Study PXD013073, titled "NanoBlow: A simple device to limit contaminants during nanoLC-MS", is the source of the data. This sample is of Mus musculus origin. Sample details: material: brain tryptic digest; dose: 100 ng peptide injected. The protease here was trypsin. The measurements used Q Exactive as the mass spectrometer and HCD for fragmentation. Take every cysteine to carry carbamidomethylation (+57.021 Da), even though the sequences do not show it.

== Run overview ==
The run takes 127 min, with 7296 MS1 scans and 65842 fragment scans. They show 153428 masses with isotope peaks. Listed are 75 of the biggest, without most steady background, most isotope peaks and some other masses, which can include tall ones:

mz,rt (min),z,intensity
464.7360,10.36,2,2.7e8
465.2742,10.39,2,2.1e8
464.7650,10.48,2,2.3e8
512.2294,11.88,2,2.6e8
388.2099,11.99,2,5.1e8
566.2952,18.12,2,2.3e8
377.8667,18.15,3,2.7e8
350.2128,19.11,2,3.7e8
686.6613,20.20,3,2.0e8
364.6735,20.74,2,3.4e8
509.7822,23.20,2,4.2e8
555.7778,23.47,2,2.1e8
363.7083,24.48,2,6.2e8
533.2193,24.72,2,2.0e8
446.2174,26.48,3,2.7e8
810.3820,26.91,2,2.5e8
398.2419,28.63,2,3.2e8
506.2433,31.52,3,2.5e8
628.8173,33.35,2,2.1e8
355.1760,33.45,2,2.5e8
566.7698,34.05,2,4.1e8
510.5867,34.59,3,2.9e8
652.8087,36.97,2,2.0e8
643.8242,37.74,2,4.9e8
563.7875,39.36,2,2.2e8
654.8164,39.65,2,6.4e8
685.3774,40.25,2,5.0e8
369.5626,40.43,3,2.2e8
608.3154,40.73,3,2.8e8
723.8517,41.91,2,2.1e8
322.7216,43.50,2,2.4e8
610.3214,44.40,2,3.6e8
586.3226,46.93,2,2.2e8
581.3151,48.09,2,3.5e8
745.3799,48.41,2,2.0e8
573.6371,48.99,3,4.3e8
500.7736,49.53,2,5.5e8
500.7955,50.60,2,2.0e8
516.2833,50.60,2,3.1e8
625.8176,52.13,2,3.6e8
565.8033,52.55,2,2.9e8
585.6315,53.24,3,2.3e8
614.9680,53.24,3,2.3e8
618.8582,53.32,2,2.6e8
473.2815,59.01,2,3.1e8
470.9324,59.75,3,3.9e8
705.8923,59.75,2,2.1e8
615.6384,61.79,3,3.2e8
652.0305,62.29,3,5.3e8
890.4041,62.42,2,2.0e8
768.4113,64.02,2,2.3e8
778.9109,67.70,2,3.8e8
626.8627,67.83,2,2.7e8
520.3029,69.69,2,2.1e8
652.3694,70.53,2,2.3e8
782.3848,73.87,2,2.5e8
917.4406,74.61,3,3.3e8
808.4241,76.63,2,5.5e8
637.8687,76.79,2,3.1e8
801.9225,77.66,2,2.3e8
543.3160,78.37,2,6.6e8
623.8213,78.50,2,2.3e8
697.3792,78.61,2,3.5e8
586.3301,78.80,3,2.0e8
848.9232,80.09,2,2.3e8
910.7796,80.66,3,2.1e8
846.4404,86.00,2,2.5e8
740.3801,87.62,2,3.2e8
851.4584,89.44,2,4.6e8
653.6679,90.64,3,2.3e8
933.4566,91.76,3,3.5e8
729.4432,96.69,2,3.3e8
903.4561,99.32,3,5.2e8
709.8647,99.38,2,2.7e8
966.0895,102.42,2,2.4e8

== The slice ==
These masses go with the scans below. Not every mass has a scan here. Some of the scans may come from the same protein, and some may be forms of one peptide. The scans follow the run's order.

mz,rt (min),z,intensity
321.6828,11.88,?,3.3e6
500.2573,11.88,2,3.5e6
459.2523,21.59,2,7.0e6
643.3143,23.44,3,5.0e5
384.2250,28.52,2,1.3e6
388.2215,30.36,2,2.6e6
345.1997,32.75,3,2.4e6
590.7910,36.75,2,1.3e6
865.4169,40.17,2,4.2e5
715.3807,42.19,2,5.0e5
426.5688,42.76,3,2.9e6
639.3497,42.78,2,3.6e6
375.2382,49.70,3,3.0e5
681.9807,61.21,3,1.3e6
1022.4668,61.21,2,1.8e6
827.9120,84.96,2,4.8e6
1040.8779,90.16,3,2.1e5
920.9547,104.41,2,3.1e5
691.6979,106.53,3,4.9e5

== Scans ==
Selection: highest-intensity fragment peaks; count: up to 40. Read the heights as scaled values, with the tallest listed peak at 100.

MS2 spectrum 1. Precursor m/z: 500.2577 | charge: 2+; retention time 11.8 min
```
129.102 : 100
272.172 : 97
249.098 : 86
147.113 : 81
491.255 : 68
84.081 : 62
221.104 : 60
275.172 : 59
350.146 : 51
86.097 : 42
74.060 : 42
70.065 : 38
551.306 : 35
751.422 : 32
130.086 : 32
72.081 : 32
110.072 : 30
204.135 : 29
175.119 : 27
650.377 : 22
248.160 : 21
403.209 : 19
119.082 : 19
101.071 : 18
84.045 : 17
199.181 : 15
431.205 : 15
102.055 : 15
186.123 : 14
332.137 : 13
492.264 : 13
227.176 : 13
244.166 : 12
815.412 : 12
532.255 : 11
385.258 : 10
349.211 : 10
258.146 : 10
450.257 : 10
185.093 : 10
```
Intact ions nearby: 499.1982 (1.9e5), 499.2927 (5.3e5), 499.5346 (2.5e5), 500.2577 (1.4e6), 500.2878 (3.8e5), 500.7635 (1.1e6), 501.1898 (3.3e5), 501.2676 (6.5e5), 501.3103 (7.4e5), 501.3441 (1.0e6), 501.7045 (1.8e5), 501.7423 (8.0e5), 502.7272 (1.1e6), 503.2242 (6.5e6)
Ions assigned:
147.113,y1 +K
248.160,y2 +T
349.211,y3 +T
450.257,y4 +T
551.306,y5 +T
650.377,y6 +V
751.422,y7 +T
249.098,b2 +[-17.0265]-QH
350.146,b3 +T
129.102,y1-H2O
130.086,y1-NH3
332.137,b3-H2O
431.205,b4-H2O
532.255,b5-H2O
84.045,a1
221.104,a2
491.255,prec-H2O²⁺
72.081,V immonium
74.060,T immonium
84.081,K-NH3 immonium
101.071,Q immonium
110.072,H immonium
Peptide candidates:
1. [-17.0265]-QHTVTTTTK (firm)
Source protein: Major prion protein (Prnp, P04925)

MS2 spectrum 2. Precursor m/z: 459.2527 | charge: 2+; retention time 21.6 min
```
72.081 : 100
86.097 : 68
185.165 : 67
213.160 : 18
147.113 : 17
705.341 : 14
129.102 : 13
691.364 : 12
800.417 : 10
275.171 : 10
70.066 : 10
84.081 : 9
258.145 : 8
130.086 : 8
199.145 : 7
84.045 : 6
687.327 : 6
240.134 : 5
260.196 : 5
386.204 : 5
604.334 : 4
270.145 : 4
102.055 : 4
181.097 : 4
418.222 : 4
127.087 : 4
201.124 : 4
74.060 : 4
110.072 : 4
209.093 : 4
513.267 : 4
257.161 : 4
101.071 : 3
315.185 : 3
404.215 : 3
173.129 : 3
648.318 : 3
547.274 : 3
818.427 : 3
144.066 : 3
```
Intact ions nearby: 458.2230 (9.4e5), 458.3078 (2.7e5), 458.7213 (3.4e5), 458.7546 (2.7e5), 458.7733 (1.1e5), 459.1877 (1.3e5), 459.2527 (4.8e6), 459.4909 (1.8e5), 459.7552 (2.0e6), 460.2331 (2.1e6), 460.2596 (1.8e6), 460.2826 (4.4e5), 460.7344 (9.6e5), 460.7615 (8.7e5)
Ions assigned:
147.113,y1 +K
705.341,y7
818.427,y8 +L
213.160,b2 +VL
129.102,y1-H2O
130.086,y1-NH3
687.327,y7-H2O
800.417,y8-H2O
185.165,a2
173.129,int LS-CO
201.124,int LS
70.066,P immonium
72.081,V immonium
84.045,E-H2O immonium
84.081,K-NH3 immonium
86.097,L/I immonium
102.055,E immonium
Peptide candidates:
1. VLSEPSASK (fair)
Source protein: N-acetyltransferase ESCO2 (Esco2, Q8CIB9), if the peptide is right

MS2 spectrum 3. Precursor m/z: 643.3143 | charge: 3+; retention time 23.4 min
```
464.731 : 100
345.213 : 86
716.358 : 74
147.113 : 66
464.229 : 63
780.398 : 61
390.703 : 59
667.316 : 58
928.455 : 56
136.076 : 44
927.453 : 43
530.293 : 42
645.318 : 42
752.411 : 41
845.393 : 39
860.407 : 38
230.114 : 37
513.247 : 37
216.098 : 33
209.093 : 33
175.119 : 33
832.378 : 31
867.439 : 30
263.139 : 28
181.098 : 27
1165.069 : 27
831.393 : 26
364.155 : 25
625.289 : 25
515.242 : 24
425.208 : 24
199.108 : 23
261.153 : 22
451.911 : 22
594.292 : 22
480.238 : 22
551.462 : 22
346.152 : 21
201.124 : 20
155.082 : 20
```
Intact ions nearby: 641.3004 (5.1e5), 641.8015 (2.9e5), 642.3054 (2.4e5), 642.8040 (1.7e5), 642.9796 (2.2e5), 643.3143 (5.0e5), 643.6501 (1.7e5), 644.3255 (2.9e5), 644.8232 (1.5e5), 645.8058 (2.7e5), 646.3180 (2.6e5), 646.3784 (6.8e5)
Ions assigned:
147.113,y1 +K
345.213,y3 +PT
530.293,y5 +GQ
645.318,y6 +N[+0.9840]
716.358,y7 +A
845.393,y8 +E
667.316,b7
780.398,b8 +L
390.703,b8²⁺
867.439,b9 +S
155.082,int PG
181.098,int PT-H2O
199.108,int PT
201.124,int LS
216.098,int SQ
Peptide candidates:
1. GRDPSPGLSSQEAN[+0.9840]GQPTK picked at isotope +1 (good)
Source protein: RELT-like protein 2 (Rell2, Q8BRJ3)

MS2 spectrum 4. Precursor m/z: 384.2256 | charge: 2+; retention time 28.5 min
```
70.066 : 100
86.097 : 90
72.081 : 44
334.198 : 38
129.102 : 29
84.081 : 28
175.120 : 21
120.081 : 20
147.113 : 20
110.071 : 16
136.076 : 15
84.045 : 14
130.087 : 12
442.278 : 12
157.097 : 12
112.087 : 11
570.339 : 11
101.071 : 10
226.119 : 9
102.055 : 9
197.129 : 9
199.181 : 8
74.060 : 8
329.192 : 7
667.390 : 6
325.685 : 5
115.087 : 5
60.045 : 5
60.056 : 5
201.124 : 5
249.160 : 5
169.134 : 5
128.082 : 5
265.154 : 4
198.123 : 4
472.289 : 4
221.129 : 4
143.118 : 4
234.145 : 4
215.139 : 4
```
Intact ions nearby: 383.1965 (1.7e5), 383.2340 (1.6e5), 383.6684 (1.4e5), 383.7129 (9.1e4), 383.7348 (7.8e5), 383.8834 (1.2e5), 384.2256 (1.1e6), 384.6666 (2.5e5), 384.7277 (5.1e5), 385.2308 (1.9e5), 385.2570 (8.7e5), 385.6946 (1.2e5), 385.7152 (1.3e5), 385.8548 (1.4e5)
Ions assigned: none made
Peptide candidates: none found

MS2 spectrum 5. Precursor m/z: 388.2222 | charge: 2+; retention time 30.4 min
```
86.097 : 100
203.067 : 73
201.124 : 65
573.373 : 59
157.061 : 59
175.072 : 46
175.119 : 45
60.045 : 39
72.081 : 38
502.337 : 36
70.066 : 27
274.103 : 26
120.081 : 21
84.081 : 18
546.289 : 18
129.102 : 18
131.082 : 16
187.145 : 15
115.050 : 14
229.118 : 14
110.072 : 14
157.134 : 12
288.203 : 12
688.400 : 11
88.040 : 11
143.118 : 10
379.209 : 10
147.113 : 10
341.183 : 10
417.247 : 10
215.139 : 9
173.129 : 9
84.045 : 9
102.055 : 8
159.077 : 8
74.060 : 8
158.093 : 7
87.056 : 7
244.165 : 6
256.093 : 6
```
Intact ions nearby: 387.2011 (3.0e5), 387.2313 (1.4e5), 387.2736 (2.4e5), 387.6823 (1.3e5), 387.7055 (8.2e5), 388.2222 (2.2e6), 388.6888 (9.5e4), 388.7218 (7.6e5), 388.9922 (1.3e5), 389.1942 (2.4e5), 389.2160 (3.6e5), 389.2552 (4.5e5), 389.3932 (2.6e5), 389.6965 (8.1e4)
Ions assigned:
175.119,y1 +R
288.203,y2 +L
502.337,y4 +LT
573.373,y5 +A
688.400,y6 +D
203.067,b2 +SD
274.103,b3 +A
158.093,y1-NH3
256.093,b3-H2O
60.045,a1
175.072,a2
187.145,int LT-CO
215.139,int LT
74.060,T immonium
86.097,L/I immonium
88.040,D immonium
Peptide candidates:
1. SDALTLR (firm)
Source protein: V-type proton ATPase subunit D (Atp6v1d, P57746)

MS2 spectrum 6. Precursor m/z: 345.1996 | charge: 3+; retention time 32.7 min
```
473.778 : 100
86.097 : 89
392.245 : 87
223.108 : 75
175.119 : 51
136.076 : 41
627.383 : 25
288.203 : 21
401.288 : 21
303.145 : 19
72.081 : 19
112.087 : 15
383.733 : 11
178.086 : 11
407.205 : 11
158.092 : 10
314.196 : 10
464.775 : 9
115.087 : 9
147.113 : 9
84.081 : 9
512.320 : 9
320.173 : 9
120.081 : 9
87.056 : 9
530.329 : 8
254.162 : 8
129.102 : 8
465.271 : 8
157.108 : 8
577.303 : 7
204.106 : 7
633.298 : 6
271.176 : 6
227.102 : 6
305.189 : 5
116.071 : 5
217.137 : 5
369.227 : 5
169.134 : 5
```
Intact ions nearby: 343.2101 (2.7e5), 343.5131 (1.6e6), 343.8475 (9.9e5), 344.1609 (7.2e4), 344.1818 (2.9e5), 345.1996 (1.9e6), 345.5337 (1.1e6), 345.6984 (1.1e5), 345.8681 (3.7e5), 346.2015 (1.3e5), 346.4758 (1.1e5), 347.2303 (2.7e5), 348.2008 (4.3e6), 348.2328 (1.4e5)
Ions assigned:
175.119,y1 +R
288.203,y2 +I
401.288,y3 +L
530.329,y4 +E
627.383,y5 +P
314.196,y5²⁺
392.245,y6²⁺ +R
473.778,y7²⁺ +Y
407.205,b3 +SYR
204.106,b3²⁺
633.298,b5 +PE
157.108,y1-H2O
158.092,y1-NH3
271.176,y2-NH3
512.320,y4-H2O
305.189,y5-H2O²⁺
383.733,y6-NH3²⁺
464.775,y7-H2O²⁺
223.108,a2
227.102,int PE
254.162,int RP
320.173,int YR
86.097,L/I immonium
112.087,R-NH3 immonium
136.076,Y immonium
Peptide candidates:
1. SYRPELIR (firm)
Source protein: D-aminoacyl-tRNA deacylase 1 (Dtd1, Q9DD18)

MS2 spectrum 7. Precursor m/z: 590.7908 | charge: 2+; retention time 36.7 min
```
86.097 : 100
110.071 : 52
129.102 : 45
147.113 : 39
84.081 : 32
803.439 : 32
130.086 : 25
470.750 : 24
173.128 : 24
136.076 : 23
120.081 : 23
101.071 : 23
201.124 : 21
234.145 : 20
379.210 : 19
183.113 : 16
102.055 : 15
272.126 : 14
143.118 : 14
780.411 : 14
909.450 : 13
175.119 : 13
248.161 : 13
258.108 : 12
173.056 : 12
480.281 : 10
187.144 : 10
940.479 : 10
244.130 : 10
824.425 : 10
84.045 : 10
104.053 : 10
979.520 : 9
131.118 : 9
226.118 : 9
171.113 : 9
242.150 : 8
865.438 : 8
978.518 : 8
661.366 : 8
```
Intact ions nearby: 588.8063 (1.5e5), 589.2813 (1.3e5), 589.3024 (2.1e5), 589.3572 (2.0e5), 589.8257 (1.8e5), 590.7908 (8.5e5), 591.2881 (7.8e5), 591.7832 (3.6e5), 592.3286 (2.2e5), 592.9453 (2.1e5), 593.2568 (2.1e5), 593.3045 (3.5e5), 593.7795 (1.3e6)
Ions assigned:
147.113,y1 +K
234.145,y2 +S
480.281,y4 +FV
780.411,y6 +YH
909.450,y7 +E
173.056,b2 +DG
272.126,b3 +V
129.102,y1-H2O
130.086,y1-NH3
244.130,a3
84.045,E-H2O immonium
84.081,K-NH3 immonium
102.055,E immonium
110.071,H immonium
120.081,F immonium
136.076,Y immonium
Peptide candidates:
1. DGVEYHFVSK (firm)
Source protein: MAGUK p55 subfamily member 3 (Mpp3, O88910)

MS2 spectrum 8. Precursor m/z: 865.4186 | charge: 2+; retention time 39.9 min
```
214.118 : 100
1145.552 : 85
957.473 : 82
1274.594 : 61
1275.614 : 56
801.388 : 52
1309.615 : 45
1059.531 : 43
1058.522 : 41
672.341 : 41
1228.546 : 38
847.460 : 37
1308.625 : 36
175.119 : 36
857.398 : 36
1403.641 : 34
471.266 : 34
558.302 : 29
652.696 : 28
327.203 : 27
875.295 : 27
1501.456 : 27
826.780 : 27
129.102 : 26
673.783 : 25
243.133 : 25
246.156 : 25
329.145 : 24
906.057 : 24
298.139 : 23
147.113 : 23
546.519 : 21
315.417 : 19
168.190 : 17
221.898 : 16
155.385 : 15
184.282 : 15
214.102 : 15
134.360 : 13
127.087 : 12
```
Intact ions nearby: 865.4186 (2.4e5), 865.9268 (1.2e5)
Ions assigned:
175.119,y1 +R
246.156,y2 +A
471.266,y5 +PAG
558.302,y6 +S
672.341,y7 +N
801.388,y8 +E
957.473,y10 +GV
1058.522,y11 +T
1145.552,y12 +S
1274.594,y13 +E
1403.641,y14 +E
214.118,b2 +VN
327.203,b3 +L
243.133,int LE
1059.531,y11 M+1
Peptide candidates:
1. VNLEESTGVENSPAGAR (firm)
Source protein: Sec1 family domain-containing protein 1 (Scfd1, Q8BRF7)

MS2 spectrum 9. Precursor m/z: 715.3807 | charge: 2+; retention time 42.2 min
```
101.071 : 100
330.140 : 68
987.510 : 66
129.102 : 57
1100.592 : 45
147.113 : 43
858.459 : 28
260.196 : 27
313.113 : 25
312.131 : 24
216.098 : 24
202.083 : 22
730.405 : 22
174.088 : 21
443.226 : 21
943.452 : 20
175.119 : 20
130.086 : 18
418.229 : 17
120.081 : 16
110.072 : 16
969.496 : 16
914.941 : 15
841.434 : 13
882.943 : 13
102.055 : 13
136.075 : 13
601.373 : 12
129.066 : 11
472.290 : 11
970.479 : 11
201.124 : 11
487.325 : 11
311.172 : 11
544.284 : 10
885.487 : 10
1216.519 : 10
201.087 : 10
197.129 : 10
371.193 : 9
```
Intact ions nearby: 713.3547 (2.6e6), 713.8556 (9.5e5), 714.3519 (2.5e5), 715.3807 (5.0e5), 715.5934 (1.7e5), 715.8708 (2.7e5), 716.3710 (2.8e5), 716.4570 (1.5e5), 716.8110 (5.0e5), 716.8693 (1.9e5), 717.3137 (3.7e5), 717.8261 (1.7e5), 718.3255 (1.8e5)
Ions assigned:
147.113,y1 +K
260.196,y2 +L
487.325,y4 +NL
601.373,y5 +N
730.405,y6 +E
858.459,y7 +Q
987.510,y8 +E
1100.592,y9 +L
202.083,b2 +NS
330.140,b3 +Q
443.226,b4 +L
129.102,y1-H2O
130.086,y1-NH3
841.434,y7-NH3
969.496,y8-H2O
970.479,y8-NH3
312.131,b3-H2O
313.113,b3-NH3
174.088,a2
216.098,int SQ
371.193,int QLE
101.071,Q immonium
102.055,E immonium
Peptide candidates:
1. NSQLEQENNLLK (good)
Source protein: TSC22 domain family protein 1 (Tsc22d1, E9QLZ1)

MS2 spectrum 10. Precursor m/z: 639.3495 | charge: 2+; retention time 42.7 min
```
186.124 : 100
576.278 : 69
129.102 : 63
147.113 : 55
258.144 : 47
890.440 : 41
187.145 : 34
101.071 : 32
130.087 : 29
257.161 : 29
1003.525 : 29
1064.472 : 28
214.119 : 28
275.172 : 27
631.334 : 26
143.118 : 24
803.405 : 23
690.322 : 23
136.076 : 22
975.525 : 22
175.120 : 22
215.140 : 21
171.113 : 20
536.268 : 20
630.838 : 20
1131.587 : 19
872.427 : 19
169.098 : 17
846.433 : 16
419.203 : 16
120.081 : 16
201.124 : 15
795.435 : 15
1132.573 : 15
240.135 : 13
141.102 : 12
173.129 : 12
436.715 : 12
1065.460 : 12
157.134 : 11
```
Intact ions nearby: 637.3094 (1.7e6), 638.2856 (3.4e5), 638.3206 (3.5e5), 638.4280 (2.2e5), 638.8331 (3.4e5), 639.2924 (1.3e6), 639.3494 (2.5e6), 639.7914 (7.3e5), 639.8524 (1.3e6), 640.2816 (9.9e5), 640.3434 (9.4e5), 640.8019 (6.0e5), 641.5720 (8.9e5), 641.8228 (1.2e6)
Ions assigned:
147.113,y1 +K
275.172,y2 +Q
419.203,b3 +RFD
690.322,b6 +EAA
803.405,b7 +L
890.440,b8 +S
1003.525,b9 +I
1131.587,b10 +Q
129.102,y1-H2O
130.087,y1-NH3
257.161,y2-H2O
258.144,y2-NH3
872.427,b8-H2O
436.715,b8-H2O²⁺
975.525,a9
630.838,prec-NH3²⁺
101.071,Q immonium
120.081,F immonium
Peptide candidates:
1. RFDEAALSIQK (firm)
Source protein: Gamma-soluble NSF attachment protein (Napg, Q9CWZ7)

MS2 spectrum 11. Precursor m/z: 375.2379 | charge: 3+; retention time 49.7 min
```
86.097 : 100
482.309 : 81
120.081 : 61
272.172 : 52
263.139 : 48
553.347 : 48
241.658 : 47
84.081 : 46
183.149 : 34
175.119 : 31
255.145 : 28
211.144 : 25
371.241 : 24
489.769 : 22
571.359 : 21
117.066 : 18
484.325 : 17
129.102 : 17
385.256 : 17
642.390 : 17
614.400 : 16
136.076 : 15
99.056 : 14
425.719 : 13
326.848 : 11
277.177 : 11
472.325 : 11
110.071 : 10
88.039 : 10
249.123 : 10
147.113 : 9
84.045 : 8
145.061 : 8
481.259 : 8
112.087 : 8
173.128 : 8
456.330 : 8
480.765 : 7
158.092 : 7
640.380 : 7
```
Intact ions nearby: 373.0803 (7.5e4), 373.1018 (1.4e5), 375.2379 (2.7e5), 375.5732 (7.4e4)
Ions assigned:
175.119,y1 +R
272.172,y2 +P
385.256,y3 +L
482.309,y4 +P
241.658,y4²⁺
553.347,y5 +A
277.177,y5²⁺
640.380,y6 +S
371.241,b3 +RLT
484.325,b4 +I
571.359,b5 +S
642.390,b6 +A
158.092,y1-NH3
255.145,y2-NH3
456.330,a4
614.400,a6
183.149,int PL-CO
211.144,int PL
86.097,L/I immonium
112.087,R-NH3 immonium
Peptide candidates:
1. RLTISAPLPR (firm)
Source protein: Dynamin-3 (Dnm3, Q8BZ98)

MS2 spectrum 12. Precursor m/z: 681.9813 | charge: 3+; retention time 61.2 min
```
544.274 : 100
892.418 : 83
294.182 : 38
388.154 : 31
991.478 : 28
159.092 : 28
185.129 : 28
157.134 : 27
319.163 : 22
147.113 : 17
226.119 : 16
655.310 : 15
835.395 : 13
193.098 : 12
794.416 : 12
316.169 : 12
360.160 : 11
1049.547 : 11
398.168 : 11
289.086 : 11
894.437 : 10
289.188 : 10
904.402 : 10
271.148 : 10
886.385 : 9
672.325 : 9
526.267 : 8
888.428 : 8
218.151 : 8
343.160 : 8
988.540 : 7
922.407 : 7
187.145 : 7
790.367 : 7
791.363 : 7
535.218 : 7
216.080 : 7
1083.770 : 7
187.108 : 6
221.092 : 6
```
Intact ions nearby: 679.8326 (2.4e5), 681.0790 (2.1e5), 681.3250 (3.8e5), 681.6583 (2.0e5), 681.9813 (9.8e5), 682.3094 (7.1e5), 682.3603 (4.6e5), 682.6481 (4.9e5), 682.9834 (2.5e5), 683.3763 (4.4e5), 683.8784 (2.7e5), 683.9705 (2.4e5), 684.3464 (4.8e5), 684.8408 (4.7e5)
Ions assigned:
147.113,y1 +K
319.163,y3 +GD
544.274,y5 +PQ
672.325,y6 +Q
835.395,y7 +Y
892.418,y8 +G
991.478,y9 +V
185.129,b2 +AL
316.169,b3 +M
922.407,b9
526.267,y5-H2O
655.310,y6-NH3
790.367,y15-H2O²⁺
904.402,b9-H2O
157.134,a2
193.098,int GY-CO
221.092,int GY
226.119,int QP
398.168,int PQGD
Peptide candidates:
1. ALMMESGTTMVGYQPQGDK (firm)
Source protein: Glutamate decarboxylase 1 (Gad1, P48318)

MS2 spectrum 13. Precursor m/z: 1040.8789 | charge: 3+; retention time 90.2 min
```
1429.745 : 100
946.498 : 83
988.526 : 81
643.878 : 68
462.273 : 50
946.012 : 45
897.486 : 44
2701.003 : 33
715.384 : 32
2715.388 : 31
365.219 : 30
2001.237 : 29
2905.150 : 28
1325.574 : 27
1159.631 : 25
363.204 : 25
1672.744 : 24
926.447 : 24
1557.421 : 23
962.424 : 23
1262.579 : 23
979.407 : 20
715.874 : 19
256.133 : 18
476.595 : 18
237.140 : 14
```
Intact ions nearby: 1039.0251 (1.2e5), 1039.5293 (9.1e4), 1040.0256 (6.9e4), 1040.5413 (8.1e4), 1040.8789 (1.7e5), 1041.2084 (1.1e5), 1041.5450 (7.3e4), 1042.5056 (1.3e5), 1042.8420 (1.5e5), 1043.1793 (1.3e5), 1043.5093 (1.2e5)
Ions assigned:
988.526,y9
1429.745,y14
715.384,y14²⁺
897.486,y18²⁺
946.012,y19²⁺ +P
363.204,int APPP
365.219,int PVAP
462.273,int PVAPP
Peptide candidates:
1. LSTTGSSDGGVPVAPPPAVPSSGLPASVMTNIR picked at isotope +1 (tentative)
Source protein: TSC22 domain family protein 1 (Tsc22d1, E9QLZ1), if the peptide is right

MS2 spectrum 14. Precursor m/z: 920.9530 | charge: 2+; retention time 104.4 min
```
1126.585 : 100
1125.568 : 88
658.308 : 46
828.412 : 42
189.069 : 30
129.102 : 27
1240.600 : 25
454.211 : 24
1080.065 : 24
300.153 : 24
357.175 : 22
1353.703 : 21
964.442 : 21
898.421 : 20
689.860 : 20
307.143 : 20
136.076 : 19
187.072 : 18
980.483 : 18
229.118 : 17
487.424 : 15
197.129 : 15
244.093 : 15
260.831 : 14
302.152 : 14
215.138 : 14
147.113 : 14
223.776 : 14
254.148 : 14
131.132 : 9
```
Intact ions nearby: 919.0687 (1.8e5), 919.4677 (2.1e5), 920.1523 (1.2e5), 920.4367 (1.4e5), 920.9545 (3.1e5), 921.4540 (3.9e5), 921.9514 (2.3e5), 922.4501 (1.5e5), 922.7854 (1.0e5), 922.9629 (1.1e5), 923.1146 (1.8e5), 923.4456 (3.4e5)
Ions assigned:
147.113,y1 +K
307.143,y2 +C
454.211,y3 +F
658.308,y5 +GF
828.412,y7 +AV
1125.568,y10 +PSI
1353.703,y12 +LD
189.069,b2 +MG
302.152,b3 +I
1240.600,b13
129.102,y1-H2O
187.072,int GE
229.118,int LD
300.153,int IGE
357.175,int GIGE
Peptide candidates:
1. MGIGELDPSIAVGFFCK (firm)
Source protein: Cysteine protease (Atg4b, A0A0R4J065)

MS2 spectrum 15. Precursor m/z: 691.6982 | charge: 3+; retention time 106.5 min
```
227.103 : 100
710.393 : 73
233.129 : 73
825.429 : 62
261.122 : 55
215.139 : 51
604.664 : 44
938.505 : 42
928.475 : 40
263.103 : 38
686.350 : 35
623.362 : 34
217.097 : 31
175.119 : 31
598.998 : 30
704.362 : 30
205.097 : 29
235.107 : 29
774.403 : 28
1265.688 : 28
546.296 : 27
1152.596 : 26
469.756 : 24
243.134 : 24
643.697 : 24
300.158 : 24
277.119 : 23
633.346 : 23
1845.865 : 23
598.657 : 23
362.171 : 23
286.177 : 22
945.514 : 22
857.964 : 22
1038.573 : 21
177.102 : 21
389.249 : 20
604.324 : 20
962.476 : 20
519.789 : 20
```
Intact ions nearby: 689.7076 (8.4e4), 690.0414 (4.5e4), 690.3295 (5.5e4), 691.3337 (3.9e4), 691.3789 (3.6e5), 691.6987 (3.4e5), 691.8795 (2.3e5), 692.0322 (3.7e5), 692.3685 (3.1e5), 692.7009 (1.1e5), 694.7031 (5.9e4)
Ions assigned:
175.119,y1 +R
389.249,y3 +TI
623.362,y5 +PH
710.393,y6 +S
825.429,y7 +D
938.505,y8 +L
469.756,y8²⁺
1152.596,y10 +DV
1265.688,y11 +I
633.346,y11²⁺
604.324,y16³⁺
263.103,b2 +FD
235.107,a2
286.177,int TLA
300.158,int AID
362.171,int PYT
546.296,int PYTLA
Peptide candidates:
1. FDPYTLAIDVLDSPHTIR (firm)
Source protein: Tyrosine 3-monooxygenase (Th, P24529)

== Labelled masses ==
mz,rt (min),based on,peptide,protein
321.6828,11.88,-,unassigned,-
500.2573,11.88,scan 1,[-17.0265]-QHTVTTTTK,Prnp
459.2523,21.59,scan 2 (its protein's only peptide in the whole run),VLSEPSASK (uncertain),"Esco2, if the peptide is right (rests on one peptide)"
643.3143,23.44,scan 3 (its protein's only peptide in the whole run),GRDPSPGLSSQEAN[+0.9840]GQPTK picked at isotope +1,Rell2 (rests on one peptide)
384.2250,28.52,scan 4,unassigned,-
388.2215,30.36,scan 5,SDALTLR,Atp6v1d
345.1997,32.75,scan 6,SYRPELIR,Dtd1
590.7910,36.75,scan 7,DGVEYHFVSK,Mpp3
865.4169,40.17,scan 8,VNLEESTGVENSPAGAR,Scfd1
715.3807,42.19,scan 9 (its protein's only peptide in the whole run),NSQLEQENNLLK,Tsc22d1 (rests on one peptide)
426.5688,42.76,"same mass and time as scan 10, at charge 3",RFDEAALSIQK,Napg
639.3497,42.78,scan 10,RFDEAALSIQK,Napg
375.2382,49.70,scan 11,RLTISAPLPR,Dnm3
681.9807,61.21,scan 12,ALMMESGTTMVGYQPQGDK,Gad1
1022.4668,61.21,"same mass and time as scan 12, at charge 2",ALMMESGTTMVGYQPQGDK,Gad1
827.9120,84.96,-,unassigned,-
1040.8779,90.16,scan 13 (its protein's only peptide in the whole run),LSTTGSSDGGVPVAPPPAVPSSGLPASVMTNIR picked at isotope +1 (uncertain),"Tsc22d1, if the peptide is right (rests on one peptide)"
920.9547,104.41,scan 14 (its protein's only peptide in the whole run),MGIGELDPSIAVGFFCK,Atg4b (rests on one peptide)
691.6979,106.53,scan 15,FDPYTLAIDVLDSPHTIR,Th